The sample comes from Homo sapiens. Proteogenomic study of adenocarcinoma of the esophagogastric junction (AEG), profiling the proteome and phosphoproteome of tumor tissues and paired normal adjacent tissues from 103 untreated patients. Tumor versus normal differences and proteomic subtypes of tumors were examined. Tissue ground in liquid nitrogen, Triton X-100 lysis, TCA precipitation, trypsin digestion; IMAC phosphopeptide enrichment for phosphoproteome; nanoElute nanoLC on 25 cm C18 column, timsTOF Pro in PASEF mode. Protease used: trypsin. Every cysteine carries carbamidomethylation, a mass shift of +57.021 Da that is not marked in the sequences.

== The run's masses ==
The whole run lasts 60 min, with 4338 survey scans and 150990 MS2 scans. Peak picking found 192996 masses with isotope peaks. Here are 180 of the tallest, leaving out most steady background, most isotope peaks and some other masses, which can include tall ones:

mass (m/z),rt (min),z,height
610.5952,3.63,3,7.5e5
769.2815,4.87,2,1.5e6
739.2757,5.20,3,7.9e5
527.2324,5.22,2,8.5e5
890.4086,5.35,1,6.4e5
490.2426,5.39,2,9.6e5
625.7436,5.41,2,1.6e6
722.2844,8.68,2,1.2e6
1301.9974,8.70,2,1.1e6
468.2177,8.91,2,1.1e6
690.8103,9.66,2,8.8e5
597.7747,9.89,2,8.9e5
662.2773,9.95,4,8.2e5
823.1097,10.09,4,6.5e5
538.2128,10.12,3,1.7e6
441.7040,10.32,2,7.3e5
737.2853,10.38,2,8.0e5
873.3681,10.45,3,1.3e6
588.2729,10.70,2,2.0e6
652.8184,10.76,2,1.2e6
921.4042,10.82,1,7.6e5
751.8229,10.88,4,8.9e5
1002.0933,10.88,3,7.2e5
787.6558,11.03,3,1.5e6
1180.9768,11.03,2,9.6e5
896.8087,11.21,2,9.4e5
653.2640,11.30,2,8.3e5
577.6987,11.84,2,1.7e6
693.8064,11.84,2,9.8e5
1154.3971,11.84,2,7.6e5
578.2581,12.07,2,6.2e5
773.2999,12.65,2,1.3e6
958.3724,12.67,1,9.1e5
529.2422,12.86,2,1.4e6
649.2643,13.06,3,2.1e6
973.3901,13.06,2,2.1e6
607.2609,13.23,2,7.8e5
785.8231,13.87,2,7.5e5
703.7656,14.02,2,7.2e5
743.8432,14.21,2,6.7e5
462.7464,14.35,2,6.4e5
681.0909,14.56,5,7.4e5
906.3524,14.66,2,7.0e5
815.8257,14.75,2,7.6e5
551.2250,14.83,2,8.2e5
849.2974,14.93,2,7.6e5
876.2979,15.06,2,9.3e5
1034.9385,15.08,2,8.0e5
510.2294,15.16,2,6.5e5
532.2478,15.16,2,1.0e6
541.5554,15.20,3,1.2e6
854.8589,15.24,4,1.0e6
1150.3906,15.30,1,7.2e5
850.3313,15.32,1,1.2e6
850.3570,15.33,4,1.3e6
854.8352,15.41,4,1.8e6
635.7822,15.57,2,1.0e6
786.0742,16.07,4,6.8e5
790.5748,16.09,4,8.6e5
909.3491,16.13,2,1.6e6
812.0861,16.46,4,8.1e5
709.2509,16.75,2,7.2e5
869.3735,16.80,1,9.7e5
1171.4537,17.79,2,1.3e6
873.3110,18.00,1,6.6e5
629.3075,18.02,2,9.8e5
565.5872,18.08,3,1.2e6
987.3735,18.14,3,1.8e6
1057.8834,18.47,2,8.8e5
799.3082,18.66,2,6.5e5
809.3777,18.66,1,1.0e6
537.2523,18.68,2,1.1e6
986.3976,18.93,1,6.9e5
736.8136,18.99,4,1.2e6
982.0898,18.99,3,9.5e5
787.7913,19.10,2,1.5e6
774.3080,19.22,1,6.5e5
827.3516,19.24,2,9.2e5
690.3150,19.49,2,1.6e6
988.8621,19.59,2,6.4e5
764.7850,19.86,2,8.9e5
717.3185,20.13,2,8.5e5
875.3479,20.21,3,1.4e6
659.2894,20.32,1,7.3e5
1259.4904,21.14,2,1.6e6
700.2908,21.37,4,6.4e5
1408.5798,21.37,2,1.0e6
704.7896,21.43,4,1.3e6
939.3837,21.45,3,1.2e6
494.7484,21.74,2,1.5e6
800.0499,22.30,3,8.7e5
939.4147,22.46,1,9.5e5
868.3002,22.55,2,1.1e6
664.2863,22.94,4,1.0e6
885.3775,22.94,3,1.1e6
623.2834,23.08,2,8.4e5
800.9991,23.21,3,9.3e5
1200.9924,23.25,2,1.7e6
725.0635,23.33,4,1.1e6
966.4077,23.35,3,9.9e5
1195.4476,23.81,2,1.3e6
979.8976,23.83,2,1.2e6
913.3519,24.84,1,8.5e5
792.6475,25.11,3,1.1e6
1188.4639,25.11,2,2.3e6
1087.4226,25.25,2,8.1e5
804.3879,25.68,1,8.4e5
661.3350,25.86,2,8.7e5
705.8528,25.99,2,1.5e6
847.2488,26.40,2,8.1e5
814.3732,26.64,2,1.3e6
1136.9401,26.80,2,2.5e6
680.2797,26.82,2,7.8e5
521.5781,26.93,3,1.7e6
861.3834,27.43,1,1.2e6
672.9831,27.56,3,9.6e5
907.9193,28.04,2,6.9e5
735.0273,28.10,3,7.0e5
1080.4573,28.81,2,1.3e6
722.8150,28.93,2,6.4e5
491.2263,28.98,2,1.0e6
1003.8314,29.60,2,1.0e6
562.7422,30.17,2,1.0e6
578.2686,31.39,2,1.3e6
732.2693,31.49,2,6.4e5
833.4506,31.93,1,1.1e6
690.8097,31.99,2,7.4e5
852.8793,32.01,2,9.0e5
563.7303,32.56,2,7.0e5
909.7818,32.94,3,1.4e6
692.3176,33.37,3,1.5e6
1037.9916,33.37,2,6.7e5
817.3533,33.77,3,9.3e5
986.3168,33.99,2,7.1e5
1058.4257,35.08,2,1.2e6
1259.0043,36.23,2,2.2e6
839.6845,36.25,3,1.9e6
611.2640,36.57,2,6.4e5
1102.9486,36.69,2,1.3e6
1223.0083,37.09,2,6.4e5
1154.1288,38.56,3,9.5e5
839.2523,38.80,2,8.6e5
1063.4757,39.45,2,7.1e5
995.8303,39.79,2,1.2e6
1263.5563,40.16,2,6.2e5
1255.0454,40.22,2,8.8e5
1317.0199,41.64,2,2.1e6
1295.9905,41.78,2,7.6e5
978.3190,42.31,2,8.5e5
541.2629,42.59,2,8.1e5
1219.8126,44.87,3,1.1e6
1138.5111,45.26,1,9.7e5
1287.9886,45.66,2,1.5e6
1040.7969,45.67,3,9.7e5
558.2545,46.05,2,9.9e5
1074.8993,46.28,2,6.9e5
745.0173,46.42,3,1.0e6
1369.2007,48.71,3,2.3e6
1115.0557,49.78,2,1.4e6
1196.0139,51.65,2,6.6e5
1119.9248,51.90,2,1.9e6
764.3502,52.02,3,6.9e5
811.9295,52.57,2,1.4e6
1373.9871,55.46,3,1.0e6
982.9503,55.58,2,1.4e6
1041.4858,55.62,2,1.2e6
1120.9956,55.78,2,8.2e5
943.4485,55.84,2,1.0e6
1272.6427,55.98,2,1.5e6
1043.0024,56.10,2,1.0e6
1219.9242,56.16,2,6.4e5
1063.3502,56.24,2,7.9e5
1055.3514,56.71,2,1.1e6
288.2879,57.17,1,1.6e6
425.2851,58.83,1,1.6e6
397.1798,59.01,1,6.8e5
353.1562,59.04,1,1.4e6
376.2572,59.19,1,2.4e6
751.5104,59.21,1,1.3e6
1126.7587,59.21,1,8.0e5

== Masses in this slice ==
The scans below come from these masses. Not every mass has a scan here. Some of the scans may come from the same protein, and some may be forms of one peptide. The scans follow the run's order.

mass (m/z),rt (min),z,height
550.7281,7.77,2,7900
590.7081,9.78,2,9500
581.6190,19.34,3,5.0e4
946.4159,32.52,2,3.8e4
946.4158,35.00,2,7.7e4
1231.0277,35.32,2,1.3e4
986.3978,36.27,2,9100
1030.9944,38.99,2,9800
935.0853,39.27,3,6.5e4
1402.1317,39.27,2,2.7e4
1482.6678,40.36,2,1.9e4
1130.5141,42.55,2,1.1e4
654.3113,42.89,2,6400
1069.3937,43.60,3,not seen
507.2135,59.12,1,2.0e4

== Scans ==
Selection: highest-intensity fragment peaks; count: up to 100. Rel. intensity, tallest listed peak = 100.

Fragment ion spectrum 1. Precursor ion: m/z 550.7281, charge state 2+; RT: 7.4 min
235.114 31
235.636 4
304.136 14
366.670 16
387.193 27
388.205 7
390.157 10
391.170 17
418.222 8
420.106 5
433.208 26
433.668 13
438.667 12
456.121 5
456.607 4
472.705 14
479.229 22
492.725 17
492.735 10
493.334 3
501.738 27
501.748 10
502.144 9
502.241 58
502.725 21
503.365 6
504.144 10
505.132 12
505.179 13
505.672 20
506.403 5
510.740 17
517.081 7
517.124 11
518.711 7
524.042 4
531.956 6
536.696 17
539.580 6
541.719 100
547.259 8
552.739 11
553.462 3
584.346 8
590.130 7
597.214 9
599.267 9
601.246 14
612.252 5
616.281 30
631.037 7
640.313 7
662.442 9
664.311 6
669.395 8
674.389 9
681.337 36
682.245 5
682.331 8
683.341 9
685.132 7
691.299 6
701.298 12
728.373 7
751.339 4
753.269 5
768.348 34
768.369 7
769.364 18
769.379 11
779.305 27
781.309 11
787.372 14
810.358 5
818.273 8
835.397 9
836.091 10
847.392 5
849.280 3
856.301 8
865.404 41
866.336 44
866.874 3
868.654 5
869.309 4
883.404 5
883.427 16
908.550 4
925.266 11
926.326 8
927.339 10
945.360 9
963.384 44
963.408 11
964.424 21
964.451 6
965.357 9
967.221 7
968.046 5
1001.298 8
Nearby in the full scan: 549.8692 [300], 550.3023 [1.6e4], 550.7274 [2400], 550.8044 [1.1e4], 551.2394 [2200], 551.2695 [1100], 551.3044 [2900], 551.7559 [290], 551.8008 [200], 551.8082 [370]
Candidates: {"HPSPQS[+79.9663]PDR": "confident, 99%"}
From: Synaptopodin (SYNPO, Q8N3V7)
Fragment matches: 235.114 [b2+]; 304.136 [b3-H2O+]; 387.193 [y3+]; 390.157 [y6++]; 433.208 [y8-H3PO4++]; 433.668 [y7++]; 501.738 [precursor-H3PO4++]; 541.719 [precursor-H2O++]; 547.259 [b5+]; 616.281 [b6-H3PO4+]; 681.337 [y6-H3PO4+]; 682.245 [y5+]; 768.369 [y7-H3PO4+]; 779.305 [y6+]; 865.404 [y8-H3PO4+]; 866.336 [y7+]; 926.326 [b8+]; 945.360 [y8-H2O+]; 963.384 [y8+]

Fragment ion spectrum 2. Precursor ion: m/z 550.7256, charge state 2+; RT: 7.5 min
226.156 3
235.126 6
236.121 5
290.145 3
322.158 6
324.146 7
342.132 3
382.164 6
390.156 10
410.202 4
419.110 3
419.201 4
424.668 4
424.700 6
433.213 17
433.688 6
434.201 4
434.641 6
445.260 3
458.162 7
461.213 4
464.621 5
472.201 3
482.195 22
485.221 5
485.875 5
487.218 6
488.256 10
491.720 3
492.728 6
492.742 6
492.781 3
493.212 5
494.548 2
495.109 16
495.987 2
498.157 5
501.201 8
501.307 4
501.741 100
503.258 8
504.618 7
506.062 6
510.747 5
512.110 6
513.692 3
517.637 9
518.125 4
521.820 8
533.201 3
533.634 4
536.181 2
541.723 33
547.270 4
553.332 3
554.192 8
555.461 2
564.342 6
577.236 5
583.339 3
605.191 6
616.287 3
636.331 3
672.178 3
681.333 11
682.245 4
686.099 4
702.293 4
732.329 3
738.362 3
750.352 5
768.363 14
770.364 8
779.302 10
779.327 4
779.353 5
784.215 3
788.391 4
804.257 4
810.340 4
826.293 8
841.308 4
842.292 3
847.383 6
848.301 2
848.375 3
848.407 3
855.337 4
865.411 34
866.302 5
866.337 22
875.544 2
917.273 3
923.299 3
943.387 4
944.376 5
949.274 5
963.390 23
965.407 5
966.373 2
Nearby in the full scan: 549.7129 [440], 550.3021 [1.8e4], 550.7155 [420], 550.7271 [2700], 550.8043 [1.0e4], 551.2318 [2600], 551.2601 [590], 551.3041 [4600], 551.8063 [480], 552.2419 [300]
The same precursor as scan 1 and at about the same time. Recurring here: that scan's y5+, y6+, y6++, y7+ and y8+.
Candidates: {"HPSPQS[+79.9663]PDR": "confident, 99%"}
From: Synaptopodin (SYNPO, Q8N3V7)
Fragment matches: 290.145 [y2+]; 390.156 [y6++]; 410.202 [PSPQ internal]; 419.201 [b4+]; 424.668 [y7-H2O++]; 433.213 [y8-H3PO4++]; 482.195 [y8++]; 501.741 [precursor-H3PO4++]; 536.181 [y4-H2O+]; 541.723 [precursor-H2O++]; 554.192 [y4+]; 605.191 [PQS[+79.9663]PD internal]; 616.287 [b6-H3PO4+]; 681.333 [y6-H3PO4+]; 682.245 [y5+]; 768.363 [y7-H3PO4+]; 779.302 [y6+]; 865.411 [y8-H3PO4+]; 866.337 [y7+]; 963.390 [y8+]

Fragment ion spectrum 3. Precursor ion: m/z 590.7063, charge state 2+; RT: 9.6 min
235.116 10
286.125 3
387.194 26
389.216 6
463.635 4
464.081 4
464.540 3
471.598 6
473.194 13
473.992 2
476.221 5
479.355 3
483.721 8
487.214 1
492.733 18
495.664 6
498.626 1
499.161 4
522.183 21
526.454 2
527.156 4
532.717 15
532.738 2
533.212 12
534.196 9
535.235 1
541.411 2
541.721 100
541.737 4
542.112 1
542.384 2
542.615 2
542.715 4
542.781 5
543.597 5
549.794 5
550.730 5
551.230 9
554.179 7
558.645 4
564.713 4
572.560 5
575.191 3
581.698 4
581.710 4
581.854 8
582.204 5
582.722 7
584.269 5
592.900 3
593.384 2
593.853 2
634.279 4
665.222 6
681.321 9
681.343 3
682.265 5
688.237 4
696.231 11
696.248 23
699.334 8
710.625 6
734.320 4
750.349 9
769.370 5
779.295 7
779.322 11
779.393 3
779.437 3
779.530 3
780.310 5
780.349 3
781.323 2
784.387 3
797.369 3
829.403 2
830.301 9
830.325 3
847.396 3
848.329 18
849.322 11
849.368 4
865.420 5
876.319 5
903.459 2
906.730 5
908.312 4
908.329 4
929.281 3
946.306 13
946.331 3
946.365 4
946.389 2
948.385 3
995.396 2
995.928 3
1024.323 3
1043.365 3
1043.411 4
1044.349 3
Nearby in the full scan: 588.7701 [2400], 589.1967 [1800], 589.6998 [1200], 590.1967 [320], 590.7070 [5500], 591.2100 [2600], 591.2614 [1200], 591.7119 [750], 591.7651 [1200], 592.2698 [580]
Relative to scan 1, this peptide measures about 79.96 Da heavier. Shared peaks include that scan's b2+, y3+ and y6+. Moved by the same mass: that scan's y7+ to 946.306.
Candidates: {"HPS[+79.9663]PQS[+79.9663]PDR": "confident, 99%"}
From: Synaptopodin (SYNPO, Q8N3V7)
Fragment matches: 235.116 [b2+]; 387.194 [y3+]; 473.194 [y8-H3PO4++]; 499.161 [b4+]; 522.183 [y8++]; 541.721 [precursor-H3PO4++]; 581.710 [precursor-H2O++]; 582.204 [precursor-NH3++]; 584.269 [y5-H3PO4+]; 665.222 [y5-NH3+]; 681.321 [y6-H3PO4+]; 682.265 [y5+]; 696.248 [b6-H3PO4+]; 779.295 [y6+]; 848.329 [y7-H3PO4+]; 908.329 [b8-H3PO4+]; 929.281 [y7-NH3+]; 946.306 [y7+]; 1043.365 [y8+]

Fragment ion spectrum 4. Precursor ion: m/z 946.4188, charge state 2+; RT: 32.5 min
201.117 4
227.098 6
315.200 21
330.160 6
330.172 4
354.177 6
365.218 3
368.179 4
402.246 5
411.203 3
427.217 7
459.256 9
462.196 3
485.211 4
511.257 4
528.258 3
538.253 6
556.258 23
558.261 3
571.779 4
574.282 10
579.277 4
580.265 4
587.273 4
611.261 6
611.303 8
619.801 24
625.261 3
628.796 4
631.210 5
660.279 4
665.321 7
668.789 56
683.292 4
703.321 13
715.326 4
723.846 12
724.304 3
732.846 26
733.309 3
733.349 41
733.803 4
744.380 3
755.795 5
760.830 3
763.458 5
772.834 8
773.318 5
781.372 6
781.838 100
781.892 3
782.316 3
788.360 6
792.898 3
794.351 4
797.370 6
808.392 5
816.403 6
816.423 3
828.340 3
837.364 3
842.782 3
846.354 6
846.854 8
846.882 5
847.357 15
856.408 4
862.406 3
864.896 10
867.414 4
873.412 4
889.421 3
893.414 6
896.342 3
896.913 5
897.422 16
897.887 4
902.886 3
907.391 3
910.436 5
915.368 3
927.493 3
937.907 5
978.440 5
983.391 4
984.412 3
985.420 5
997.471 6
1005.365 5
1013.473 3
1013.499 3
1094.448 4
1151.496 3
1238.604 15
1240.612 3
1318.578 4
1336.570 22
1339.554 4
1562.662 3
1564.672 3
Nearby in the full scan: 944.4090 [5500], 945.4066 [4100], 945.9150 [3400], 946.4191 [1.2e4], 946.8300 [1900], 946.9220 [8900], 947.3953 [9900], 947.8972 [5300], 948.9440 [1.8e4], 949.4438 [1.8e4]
Candidates: {"SLEPEPQQS[+79.9663]LEDGSPAK": "confident, 99%"}
From: Protein HID1 (HID1, Q8IV36)
Fragment matches: 315.200 [y3+]; 330.160 [b3+]; 354.177 [PQQ internal]; 427.217 [b4+]; 459.256 [y5+]; 538.253 [b5-H2O+]; 556.258 [b5+]; 574.282 [y6+]; 611.261 [y11-H2O++]; 619.801 [y12-H3PO4++]; 660.279 [y12-NH3++]; 668.789 [y12++]; 703.321 [y7+]; 724.304 [y13-H2O++]; 732.846 [y14-H3PO4++]; 733.309 [y13++]; 733.349 [y14-H3PO4++ M+1]; 772.834 [y14-H2O++]; 773.318 [y14-NH3++]; 781.372 [b7+]; 781.838 [y14++]; 797.370 [y15-H3PO4++]; 816.403 [y8+]; 837.364 [y15-H2O++]; 846.354 [y15++]; 846.854 [y15++ M+1]; 847.357 [y15++ M+2]; 897.422 [precursor-H3PO4++]; 902.886 [y16++]; 937.907 [precursor-NH3++]; 978.440 [b9-H3PO4+]; 983.391 [y9+]; 1013.499 [y10-H3PO4+]; 1094.448 [y10-NH3+]; 1238.604 [y12-H3PO4+]; 1318.578 [y12-H2O+]; 1336.570 [y12+]; 1562.662 [y14+]

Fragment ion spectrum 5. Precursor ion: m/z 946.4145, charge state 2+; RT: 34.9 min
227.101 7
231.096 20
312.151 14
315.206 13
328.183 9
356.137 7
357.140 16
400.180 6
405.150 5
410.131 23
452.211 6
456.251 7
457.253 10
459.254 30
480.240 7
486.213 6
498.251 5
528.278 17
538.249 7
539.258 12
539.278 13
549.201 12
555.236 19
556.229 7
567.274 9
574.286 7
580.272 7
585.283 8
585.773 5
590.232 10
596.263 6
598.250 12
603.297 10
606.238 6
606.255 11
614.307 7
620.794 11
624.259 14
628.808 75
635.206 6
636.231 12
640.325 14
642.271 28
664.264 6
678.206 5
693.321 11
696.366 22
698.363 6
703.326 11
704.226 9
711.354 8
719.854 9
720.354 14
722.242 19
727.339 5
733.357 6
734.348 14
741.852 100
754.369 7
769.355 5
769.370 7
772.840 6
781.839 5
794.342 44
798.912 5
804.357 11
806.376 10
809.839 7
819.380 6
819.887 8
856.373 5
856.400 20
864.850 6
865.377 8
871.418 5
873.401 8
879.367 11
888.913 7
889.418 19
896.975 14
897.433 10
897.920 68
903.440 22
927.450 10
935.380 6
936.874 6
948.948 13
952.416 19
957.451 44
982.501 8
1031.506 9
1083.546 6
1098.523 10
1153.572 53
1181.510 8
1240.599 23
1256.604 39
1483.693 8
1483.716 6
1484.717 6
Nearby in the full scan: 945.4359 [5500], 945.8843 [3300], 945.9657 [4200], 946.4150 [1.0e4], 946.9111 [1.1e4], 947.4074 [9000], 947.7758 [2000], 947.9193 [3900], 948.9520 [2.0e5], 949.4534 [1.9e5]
Same precursor as scan 4, but 2 min later. A modification may sit on another residue here, which would move the fragments between the two sites. Shared peaks include that scan's y3+, y5+, y6+ and y7+.
Candidates: {"S[+79.9663]LEPEPQQSLEDGSPAK": "confident, 99%"}
From: Protein HID1 (HID1, Q8IV36)
Fragment matches: 312.151 [b3-H3PO4+]; 315.206 [y3+]; 357.140 [DGSP internal]; 410.131 [b3+]; 452.211 [PEPQ internal]; 459.254 [y5+]; 538.249 [b5-H3PO4+]; 574.286 [y6+]; 580.272 [y11++]; 628.808 [y12++]; 636.231 [b5+]; 693.321 [y13++]; 703.326 [y7+]; 733.357 [y14-NH3++]; 741.852 [y14++]; 806.376 [y15++]; 897.433 [precursor-H3PO4++]; 903.440 [y9+]; 1031.506 [y10+]; 1256.604 [y12+]

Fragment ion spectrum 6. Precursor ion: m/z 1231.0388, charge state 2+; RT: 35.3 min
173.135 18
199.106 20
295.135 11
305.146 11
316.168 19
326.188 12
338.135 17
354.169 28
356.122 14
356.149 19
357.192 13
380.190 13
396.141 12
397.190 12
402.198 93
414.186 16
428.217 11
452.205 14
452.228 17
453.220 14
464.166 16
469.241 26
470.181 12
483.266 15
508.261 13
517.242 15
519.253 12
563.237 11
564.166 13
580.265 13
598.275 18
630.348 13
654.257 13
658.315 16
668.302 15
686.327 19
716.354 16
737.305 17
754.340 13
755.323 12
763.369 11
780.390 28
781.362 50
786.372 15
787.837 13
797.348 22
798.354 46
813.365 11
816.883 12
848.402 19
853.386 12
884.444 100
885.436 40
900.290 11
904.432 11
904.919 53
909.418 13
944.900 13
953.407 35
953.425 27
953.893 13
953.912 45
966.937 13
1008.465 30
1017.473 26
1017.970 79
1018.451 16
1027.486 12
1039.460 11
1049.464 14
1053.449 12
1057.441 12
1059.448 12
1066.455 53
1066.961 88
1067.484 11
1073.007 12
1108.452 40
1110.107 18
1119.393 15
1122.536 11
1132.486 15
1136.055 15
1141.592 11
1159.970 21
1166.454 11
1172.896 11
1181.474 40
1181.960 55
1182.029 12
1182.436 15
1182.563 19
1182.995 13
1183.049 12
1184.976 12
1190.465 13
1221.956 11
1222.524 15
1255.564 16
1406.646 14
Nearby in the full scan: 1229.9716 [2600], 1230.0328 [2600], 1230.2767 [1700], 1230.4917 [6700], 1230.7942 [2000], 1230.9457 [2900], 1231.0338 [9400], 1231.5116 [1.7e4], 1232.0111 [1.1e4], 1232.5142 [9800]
Against scan 4, this peptide measures about 569.24 Da heavier. The peaks in common include that scan's b7+. Moved by the same mass, divided by the ion's charge: scan 4's y3+ to 884.444 (y9+ here), y12++ to 953.407 (y18++ here), y14++ to 1066.455 (y20++ here).
Candidates: {"SLEPEPQQSLEDGS[+79.9663]PAKGEPSQA": "possible, 55%", "SLEPEPQQS[+79.9663]LEDGSPAKGEPSQA": "unlikely, 5%", "something else": "possible, 40%"}
Localization is not certain.
From: Protein HID1 (HID1, Q8IV36), if the peptide is right
Fragment matches (first sequence): 305.146 [y3+]; 402.198 [y4+]; 580.265 [PEPQQ internal]; 716.354 [y7+]; 763.369 [b7-H2O+]; 781.362 [b7+]; 884.444 [y9+]; 904.432 [y18-H3PO4++]; 909.418 [b8+]; 944.900 [y18-NH3++]; 953.407 [y18++]; 953.912 [y18++ M+1]; 1017.473 [y20-H3PO4++]; 1057.441 [y20-H2O++]; 1066.455 [y20++]; 1066.961 [y20++ M+1]; 1108.452 [y11+]; 1182.029 [precursor-H3PO4++]; 1222.524 [precursor-NH3++]

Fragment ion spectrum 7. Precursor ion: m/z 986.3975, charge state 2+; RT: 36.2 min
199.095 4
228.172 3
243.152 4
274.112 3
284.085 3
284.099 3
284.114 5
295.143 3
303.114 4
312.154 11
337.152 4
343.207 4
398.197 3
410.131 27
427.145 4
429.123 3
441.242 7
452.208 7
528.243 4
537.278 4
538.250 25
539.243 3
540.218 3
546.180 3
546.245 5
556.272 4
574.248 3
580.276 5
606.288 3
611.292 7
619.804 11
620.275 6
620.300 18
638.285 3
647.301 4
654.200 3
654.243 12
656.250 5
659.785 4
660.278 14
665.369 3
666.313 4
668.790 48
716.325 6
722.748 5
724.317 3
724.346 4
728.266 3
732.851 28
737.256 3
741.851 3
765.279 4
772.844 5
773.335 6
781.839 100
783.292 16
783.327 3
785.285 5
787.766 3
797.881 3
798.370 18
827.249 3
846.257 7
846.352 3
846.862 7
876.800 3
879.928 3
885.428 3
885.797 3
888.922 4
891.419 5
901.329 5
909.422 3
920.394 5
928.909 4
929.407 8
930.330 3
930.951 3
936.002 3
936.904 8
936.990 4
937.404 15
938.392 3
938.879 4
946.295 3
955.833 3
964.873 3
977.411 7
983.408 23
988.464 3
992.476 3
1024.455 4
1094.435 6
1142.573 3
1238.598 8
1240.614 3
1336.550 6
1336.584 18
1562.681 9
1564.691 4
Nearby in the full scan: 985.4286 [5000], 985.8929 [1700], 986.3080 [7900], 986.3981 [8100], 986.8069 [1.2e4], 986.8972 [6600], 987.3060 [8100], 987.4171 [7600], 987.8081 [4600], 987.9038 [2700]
Against scan 4, this peptide measures about 79.96 Da heavier. The peaks in common include scan 4's y9+, y12+, y12++, y14+, y14++ and y15++. Moved by the same mass: scan 4's y6+ to 654.243, y7+ to 783.292.
Candidates: {"S[+79.9663]LEPEPQQSLEDGS[+79.9663]PAK": "confident, 99%"}
From: Protein HID1 (HID1, Q8IV36)
Fragment matches: 312.154 [b3-H3PO4+]; 410.131 [b3+]; 441.242 [y5-H3PO4+]; 538.250 [b5-H3PO4+]; 556.272 [y6-H3PO4+]; 580.276 [PEPQQ internal]; 619.804 [y12-H3PO4++]; 620.275 [y11++]; 654.243 [y6+]; 659.785 [y12-H2O++]; 660.278 [y12-NH3++]; 668.790 [y12++]; 724.317 [y13-H2O++]; 732.851 [y14-H3PO4++]; 765.279 [y7-H2O+]; 772.844 [y14-H2O++]; 773.335 [y14-NH3++]; 781.839 [y14++]; 783.292 [y7+]; 846.352 [y15++]; 885.428 [y9-H3PO4+]; 891.419 [b8-H3PO4+]; 937.404 [precursor-H3PO4++]; 977.411 [precursor-H2O++]; 983.408 [y9+]; 1094.435 [y10-NH3+]; 1238.598 [y12-H3PO4+]; 1336.584 [y12+]; 1562.681 [y14+]

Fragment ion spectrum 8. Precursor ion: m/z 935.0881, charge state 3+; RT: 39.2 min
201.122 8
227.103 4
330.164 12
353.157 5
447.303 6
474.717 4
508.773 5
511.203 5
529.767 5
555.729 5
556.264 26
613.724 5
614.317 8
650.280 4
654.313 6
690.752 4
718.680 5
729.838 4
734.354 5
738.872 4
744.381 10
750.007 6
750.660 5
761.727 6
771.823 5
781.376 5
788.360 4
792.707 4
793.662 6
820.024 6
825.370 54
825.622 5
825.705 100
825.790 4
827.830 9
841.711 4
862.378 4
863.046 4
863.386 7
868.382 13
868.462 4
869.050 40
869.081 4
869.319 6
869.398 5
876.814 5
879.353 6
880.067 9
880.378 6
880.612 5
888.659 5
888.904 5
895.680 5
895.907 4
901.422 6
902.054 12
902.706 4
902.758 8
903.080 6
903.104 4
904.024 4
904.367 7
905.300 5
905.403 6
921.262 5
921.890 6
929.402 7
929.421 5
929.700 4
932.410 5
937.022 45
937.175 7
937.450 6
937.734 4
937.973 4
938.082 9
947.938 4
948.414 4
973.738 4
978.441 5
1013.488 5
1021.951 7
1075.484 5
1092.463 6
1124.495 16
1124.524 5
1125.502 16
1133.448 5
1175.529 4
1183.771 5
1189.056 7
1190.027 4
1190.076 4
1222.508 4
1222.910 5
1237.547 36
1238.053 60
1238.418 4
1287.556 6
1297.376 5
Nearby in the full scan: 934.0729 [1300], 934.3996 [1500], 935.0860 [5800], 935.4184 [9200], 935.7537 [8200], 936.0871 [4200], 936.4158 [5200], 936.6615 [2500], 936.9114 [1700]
Against scan 4, this peptide measures about 911.42 Da heavier. Recurring here: that scan's b3+, b5+ and b7+. Shifted by that mass, divided by the ion's charge: scan 4's y12++ to 1124.495 (y20++ here), y14++ to 1237.547 (y22++ here).
Candidates: {"SLEPEPQQSLEDGS[+79.9663]PAKGEPSQAWR": "probable, 85%", "something else": "unlikely, 15%"}
From: Protein HID1 (HID1, Q8IV36)
Fragment matches: 201.122 [b2+]; 330.164 [b3+]; 529.767 [y9++]; 556.264 [b5+]; 734.354 [y14-H3PO4++]; 744.381 [y6+]; 781.376 [b7+]; 825.370 [y22+++]; 825.705 [y22+++ M+1]; 868.382 [y23+++]; 895.907 [y16-NH3++]; 929.421 [precursor-NH3+++]; 947.938 [y17++]; 978.441 [b9-H2O+]; 1021.951 [b19-NH3++]; 1124.495 [y20++]; 1237.547 [y22++]; 1238.053 [y22++ M+1]

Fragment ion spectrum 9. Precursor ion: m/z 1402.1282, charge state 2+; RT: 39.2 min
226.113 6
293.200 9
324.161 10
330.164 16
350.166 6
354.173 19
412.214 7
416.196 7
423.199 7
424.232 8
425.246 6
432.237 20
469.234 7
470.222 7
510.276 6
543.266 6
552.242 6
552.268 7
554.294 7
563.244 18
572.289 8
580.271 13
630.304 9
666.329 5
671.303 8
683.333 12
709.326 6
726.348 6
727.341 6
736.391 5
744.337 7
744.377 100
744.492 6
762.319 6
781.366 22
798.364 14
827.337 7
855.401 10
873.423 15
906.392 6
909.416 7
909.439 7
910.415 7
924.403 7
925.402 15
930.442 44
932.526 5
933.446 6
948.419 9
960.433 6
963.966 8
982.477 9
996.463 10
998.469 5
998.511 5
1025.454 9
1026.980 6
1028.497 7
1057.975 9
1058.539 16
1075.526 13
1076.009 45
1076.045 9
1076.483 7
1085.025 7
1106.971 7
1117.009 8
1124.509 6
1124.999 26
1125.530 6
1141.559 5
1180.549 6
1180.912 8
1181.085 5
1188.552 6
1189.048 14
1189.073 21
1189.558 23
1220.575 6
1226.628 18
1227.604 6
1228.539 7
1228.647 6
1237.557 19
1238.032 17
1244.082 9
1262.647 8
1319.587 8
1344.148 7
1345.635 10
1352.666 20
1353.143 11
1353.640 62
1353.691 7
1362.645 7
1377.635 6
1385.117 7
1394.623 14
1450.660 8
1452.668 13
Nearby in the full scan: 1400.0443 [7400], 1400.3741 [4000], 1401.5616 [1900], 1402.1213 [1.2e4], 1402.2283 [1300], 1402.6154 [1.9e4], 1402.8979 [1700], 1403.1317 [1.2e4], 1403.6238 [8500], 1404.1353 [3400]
Same neutral mass as scan 8, at another charge and at about the same time. Shared peaks include that scan's b3+, b7+, y6+, y20++ and y22++.
Candidates: {"SLEPEPQQSLEDGS[+79.9663]PAKGEPSQAWR": "confident, 99%"}
From: Protein HID1 (HID1, Q8IV36)
Fragment matches: 330.164 [b3+]; 432.237 [y3+]; 469.234 [LEPE internal]; 543.266 [y4-NH3+]; 554.294 [PQQSL internal]; 580.271 [PEPQQ internal]; 630.304 [y5-NH3+]; 683.333 [PQQSLE internal]; 727.341 [y6-NH3+]; 744.377 [y6+]; 781.366 [b7+]; 855.401 [y7-H2O+]; 873.423 [y7+]; 909.439 [b8+]; 930.442 [y8+]; 996.463 [b9+]; 1026.980 [y19-H3PO4++]; 1058.539 [y9+]; 1075.526 [y20-H3PO4++]; 1124.509 [y20++]; 1188.552 [y22-H3PO4++]; 1189.048 [y21++]; 1189.558 [y21++ M+1]; 1220.575 [b11-H2O+]; 1226.628 [y11+]; 1228.539 [y22-H2O++]; 1237.557 [y22++]; 1352.666 [y13-H3PO4+]; 1353.143 [precursor-H3PO4++]; 1353.640 [b12+]; 1450.660 [y13+]

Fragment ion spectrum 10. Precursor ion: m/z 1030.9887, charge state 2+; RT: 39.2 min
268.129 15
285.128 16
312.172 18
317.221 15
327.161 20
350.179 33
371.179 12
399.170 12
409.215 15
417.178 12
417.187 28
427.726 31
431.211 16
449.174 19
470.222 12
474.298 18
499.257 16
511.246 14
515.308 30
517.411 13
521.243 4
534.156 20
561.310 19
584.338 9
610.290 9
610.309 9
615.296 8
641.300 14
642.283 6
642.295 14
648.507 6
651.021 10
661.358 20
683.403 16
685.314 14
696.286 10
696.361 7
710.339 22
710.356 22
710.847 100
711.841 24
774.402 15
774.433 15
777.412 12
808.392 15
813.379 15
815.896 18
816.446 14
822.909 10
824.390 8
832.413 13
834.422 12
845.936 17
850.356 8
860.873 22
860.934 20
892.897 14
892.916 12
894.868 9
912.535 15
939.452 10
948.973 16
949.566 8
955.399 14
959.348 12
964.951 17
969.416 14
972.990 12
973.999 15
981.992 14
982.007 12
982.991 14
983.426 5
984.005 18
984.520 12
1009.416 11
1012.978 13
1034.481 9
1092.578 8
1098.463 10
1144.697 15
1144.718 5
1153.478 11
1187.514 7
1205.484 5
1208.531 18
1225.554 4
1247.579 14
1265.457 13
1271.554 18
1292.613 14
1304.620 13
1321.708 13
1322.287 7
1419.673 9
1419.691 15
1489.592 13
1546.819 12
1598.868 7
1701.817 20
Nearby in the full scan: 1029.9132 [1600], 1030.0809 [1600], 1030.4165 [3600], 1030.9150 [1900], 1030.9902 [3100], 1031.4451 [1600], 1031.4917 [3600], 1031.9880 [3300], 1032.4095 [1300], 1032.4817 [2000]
Candidates: {"MPSTPQPPNTAGTVS[+79.9663]PTGIK": "possible, 55%", "MPSTPQPPNTAGTVSPT[+79.9663]GIK": "unlikely, 10%", "something else": "unlikely, 35%"}
Localization is not certain.
From: Transcription factor SOX-6 (SOX6, P35712), if the peptide is right
Fragment matches (first sequence): 317.221 [y3+]; 399.170 [b4-H2O+]; 417.178 [b4+]; 584.338 [y6-H3PO4+]; 642.295 [b6+]; 661.358 [y14-H3PO4++]; 683.403 [y7-H3PO4+]; 710.356 [y14++]; 822.909 [y16++]; 912.535 [y10-H3PO4+]; 939.452 [y9+]; 982.007 [precursor-H3PO4++]; 1034.481 [b10-NH3+]; 1304.620 [y13-H2O+]; 1321.708 [y14-H3PO4+]; 1419.691 [y14+]; 1546.819 [y16-H3PO4+]

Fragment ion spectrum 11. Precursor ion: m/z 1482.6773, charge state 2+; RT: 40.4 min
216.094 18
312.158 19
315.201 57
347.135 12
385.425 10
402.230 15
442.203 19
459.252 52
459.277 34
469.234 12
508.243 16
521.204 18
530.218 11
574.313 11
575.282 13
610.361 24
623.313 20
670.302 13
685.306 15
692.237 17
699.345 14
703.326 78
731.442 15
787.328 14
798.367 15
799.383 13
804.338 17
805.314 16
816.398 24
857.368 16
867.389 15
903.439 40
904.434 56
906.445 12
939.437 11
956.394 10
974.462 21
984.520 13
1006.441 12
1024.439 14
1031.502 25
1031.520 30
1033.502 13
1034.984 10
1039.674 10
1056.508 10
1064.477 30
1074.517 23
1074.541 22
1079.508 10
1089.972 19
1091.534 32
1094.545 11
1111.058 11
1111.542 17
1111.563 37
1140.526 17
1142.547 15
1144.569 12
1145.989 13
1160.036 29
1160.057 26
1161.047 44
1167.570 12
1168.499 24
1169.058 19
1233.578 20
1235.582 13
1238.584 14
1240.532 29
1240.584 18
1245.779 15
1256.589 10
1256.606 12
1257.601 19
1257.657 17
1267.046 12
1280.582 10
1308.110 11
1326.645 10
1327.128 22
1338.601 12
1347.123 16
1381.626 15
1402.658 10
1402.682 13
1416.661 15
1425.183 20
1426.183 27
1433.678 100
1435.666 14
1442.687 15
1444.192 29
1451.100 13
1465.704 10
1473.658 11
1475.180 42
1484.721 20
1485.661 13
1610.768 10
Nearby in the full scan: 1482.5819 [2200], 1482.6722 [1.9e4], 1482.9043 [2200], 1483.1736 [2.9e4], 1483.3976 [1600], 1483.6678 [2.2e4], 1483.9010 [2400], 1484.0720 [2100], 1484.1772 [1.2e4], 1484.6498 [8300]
Candidates: {"SQVSEDGTLRS[+79.9663]LEPEPQQSLEDGSPAK": "possible, 45%", "S[+79.9663]QVSEDGTLRSLEPEPQQSLEDGSPAK": "possible, 40%", "something else": "unlikely, 15%"}
Localization is not certain.
From: Protein HID1 (HID1, Q8IV36)
Fragment matches (first sequence): 216.094 [b2+]; 315.201 [y3+]; 402.230 [y4+]; 459.252 [y5+]; 685.306 [y7-H2O+]; 703.326 [y7+]; 799.383 [y8-NH3+]; 804.338 [b8+]; 816.398 [y8+]; 903.439 [y9+]; 1031.502 [y10+]; 1056.508 [b10-NH3+]; 1111.058 [y21-H3PO4++]; 1142.547 [b11-H3PO4+]; 1160.057 [y21++]; 1238.584 [y12-H2O+]; 1240.532 [b11+]; 1256.606 [y12+]; 1433.678 [precursor-H3PO4++]; 1465.704 [y14-NH3+]; 1473.658 [precursor-H2O++]; 1610.768 [b15-H3PO4+]

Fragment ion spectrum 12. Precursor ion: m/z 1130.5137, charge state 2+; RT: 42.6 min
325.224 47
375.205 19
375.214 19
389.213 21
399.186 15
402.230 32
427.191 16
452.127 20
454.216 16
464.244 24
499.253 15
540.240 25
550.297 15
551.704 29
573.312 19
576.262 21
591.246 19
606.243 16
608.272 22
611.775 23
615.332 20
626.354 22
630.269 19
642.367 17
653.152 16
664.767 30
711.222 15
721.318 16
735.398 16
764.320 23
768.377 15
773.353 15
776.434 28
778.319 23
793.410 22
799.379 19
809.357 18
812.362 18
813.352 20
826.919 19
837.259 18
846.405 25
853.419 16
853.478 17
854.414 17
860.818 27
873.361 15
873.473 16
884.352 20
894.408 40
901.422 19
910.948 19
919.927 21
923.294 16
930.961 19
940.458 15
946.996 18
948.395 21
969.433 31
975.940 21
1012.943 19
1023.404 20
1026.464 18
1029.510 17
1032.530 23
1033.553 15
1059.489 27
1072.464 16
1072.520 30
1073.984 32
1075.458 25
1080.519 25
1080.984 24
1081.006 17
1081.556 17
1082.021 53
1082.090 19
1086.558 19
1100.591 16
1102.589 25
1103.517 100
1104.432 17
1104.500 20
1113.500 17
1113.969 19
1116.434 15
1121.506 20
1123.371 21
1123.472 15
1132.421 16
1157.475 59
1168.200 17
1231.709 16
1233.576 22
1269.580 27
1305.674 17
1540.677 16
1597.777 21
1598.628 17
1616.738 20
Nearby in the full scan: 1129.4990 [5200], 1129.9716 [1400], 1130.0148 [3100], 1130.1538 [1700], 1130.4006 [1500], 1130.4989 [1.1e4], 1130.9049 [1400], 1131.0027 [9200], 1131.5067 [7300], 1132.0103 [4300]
Candidates: {"TAEPVKS[+79.9663]PTS[+79.9663]PTQNLFPASK": "likely, 65%", "TAEPVKS[+79.9663]PT[+79.9663]SPTQNLFPASK": "unlikely, 10%", "TAEPVKSPT[+79.9663]S[+79.9663]PTQNLFPASK": "unlikely, 10%", "something else": "unlikely, 15%"}
Localization is not certain.
From: Transcription factor SOX-6 (SOX6, P35712)
Fragment matches (first sequence): 399.186 [b4+]; 402.230 [y4+]; 626.354 [b6+]; 776.434 [y7+]; 873.361 [b8-NH3+]; 930.961 [y17-H3PO4++]; 969.433 [b17-H2O++]; 1102.589 [y10+]; 1121.506 [precursor-H2O++]; 1269.580 [y11+]; 1598.628 [b14+]

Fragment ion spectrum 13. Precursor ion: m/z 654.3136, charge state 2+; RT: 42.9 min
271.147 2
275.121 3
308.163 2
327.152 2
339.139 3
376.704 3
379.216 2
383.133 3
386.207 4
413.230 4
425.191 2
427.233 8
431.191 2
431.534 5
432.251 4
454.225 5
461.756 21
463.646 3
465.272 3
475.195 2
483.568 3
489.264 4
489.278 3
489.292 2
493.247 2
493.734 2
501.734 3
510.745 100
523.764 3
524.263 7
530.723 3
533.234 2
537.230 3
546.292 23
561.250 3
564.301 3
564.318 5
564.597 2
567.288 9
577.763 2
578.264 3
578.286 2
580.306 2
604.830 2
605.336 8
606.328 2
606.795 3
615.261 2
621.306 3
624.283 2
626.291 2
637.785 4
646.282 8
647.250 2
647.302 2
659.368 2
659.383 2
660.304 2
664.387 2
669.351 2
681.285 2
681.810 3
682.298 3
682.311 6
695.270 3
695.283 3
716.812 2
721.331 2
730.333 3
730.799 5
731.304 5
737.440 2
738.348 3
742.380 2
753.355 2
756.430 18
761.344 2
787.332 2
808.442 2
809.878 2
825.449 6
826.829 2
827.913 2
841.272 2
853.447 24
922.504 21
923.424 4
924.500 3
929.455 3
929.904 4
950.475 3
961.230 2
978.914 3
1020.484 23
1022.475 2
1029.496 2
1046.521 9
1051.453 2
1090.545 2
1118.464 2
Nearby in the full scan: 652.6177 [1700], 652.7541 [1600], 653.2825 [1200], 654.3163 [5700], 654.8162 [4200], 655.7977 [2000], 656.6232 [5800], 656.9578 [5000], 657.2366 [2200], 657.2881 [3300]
Candidates: {"SSIPS[+79.9663]PIGGSLGR": "confident, 99%"}
From: Transcription factor SOX-6 (SOX6, P35712)
Fragment matches: 413.230 [y9-H3PO4++]; 432.251 [y4+]; 454.225 [b5-H3PO4+]; 461.756 [y10-H3PO4++]; 475.195 [IPS[+79.9663]P internal]; 489.278 [y5+]; 501.734 [y10-H2O++]; 510.745 [y10++]; 546.292 [y6+]; 567.288 [y11++]; 605.336 [precursor-H3PO4++]; 659.383 [y7+]; 756.430 [y8+]; 825.449 [y9-H3PO4+]; 922.504 [y10-H3PO4+]; 923.424 [y9+]; 1020.484 [y10+]

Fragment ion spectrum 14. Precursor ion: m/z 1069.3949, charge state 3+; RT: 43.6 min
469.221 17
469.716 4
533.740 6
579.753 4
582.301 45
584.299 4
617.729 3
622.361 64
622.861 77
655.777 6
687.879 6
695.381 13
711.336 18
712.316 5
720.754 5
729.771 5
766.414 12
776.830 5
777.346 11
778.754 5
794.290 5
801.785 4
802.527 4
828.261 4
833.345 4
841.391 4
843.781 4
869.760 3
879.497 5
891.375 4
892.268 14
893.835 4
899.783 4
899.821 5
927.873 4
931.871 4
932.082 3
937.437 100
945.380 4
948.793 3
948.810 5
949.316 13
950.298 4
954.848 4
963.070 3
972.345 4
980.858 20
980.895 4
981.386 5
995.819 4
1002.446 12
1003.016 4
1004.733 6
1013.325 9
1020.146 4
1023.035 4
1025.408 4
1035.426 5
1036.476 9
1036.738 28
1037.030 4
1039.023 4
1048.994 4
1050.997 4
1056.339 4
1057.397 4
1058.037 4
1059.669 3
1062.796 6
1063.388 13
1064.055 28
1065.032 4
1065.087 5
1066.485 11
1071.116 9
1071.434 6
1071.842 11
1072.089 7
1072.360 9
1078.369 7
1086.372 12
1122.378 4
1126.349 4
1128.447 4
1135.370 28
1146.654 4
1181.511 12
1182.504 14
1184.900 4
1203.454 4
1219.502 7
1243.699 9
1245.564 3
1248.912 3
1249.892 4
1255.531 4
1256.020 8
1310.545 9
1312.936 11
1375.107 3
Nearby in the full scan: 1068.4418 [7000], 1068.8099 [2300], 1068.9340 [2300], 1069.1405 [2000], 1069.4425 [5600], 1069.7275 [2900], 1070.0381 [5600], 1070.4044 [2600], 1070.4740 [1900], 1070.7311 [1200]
Candidates: {"VTDKDCNES[+79.9663]T[+79.9663]DNDELEDEPEEPFYR": "possible, 60%", "VT[+79.9663]DKDCNES[+79.9663]TDNDELEDEPEEPFYR": "unlikely, 20%", "VT[+79.9663]DKDCNEST[+79.9663]DNDELEDEPEEPFYR": "unlikely, 10%"}
Localization is not certain.
From: Zinc finger and BTB domain-containing protein 1 (ZBTB1, Q9Y2K1)
Fragment matches (first sequence): 469.221 [y7++]; 533.740 [y8++]; 582.301 [y4+]; 655.777 [y10++]; 711.336 [y5+]; 712.316 [y11++]; 776.830 [y12++]; 778.754 [b13-H3PO4++]; 833.345 [b7+]; 891.375 [y14++]; 892.268 [b14++]; 899.821 [b15-H3PO4++]; 937.437 [y7+]; 948.810 [b15++]; 1013.325 [b16++]; 1036.738 [precursor-H3PO4+++]; 1063.388 [precursor-H2O+++]; 1066.485 [y8+]; 1086.372 [b18-H3PO4++]; 1126.349 [b18-H2O++]; 1135.370 [b18++]; 1181.511 [y9+]; 1310.545 [y10+]; 1312.936 [b21++]

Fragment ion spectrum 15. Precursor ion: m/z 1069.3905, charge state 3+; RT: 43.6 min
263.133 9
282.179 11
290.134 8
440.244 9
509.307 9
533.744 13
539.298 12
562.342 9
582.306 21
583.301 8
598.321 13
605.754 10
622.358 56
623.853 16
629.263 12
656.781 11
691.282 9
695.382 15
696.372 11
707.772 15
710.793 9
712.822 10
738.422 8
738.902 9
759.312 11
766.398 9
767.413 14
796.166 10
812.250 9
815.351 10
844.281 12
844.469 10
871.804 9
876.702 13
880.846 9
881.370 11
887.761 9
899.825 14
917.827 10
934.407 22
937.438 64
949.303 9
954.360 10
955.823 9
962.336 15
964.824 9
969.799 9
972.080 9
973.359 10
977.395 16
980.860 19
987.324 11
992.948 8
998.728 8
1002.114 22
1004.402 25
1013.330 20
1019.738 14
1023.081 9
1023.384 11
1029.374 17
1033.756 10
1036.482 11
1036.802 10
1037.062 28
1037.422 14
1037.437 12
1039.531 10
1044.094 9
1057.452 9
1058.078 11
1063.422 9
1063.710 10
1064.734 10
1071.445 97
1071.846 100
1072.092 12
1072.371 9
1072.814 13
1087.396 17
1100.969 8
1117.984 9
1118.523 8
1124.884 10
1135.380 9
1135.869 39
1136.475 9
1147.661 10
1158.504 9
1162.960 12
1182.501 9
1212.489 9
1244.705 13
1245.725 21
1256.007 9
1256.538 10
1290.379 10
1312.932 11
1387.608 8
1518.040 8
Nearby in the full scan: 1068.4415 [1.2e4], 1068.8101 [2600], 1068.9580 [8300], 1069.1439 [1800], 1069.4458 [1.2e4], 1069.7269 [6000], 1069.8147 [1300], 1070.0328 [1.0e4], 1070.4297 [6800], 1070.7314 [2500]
Candidates: {"VT[+79.9663]DKDCNES[+79.9663]TDNDELEDEPEEPFYR": "possible, 45%", "VTDKDCNES[+79.9663]T[+79.9663]DNDELEDEPEEPFYR": "unlikely, 25%", "VT[+79.9663]DKDCNEST[+79.9663]DNDELEDEPEEPFYR": "unlikely, 15%"}
Localization is not certain.
From: Zinc finger and BTB domain-containing protein 1 (ZBTB1, Q9Y2K1)
Fragment matches (first sequence): 533.744 [y8++]; 582.306 [y4+]; 899.825 [b15-H3PO4++]; 937.438 [y7+]; 1013.330 [b16++]; 1063.710 [precursor-NH3+++]; 1135.380 [b18++]; 1312.932 [b21++]

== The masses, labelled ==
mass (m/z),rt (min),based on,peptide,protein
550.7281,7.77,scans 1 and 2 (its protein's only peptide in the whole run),HPSPQS[+79.9663]PDR,SYNPO (rests on one peptide)
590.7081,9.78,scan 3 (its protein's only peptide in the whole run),HPS[+79.9663]PQS[+79.9663]PDR,SYNPO (rests on one peptide)
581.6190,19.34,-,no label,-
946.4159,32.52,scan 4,SLEPEPQQS[+79.9663]LEDGSPAK,HID1
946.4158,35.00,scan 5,S[+79.9663]LEPEPQQSLEDGSPAK,HID1
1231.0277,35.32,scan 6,SLEPEPQQSLEDGS[+79.9663]PAKGEPSQA (uncertain),"HID1, if the peptide is right"
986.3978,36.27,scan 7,S[+79.9663]LEPEPQQSLEDGS[+79.9663]PAK,HID1
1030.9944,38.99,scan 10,MPSTPQPPNTAGTVS[+79.9663]PTGIK (uncertain),"SOX6, if the peptide is right"
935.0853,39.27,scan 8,SLEPEPQQSLEDGS[+79.9663]PAKGEPSQAWR,HID1
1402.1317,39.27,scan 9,SLEPEPQQSLEDGS[+79.9663]PAKGEPSQAWR,HID1
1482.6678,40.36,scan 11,SQVSEDGTLRS[+79.9663]LEPEPQQSLEDGSPAK (site uncertain),HID1
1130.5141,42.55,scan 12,TAEPVKS[+79.9663]PTS[+79.9663]PTQNLFPASK (site uncertain),SOX6
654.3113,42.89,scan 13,SSIPS[+79.9663]PIGGSLGR,SOX6
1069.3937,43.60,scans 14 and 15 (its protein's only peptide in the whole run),VTDKDCNES[+79.9663]T[+79.9663]DNDELEDEPEEPFYR (site uncertain),ZBTB1 (rests on one peptide)
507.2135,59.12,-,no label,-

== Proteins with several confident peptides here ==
- Scans 4, 5, 7, 8, 9 and 11: 3 peptides of Protein HID1 (HID1, Q8IV36). These scans cover residues 630-664 of its 788 residues. Scan 6 may belong here too.
- Scans 12 and 13: 2 peptides of Transcription factor SOX-6 (SOX6, P35712). These scans cover residues 433-452 and 462-474 of its 828 residues. Scan 10 may belong here too.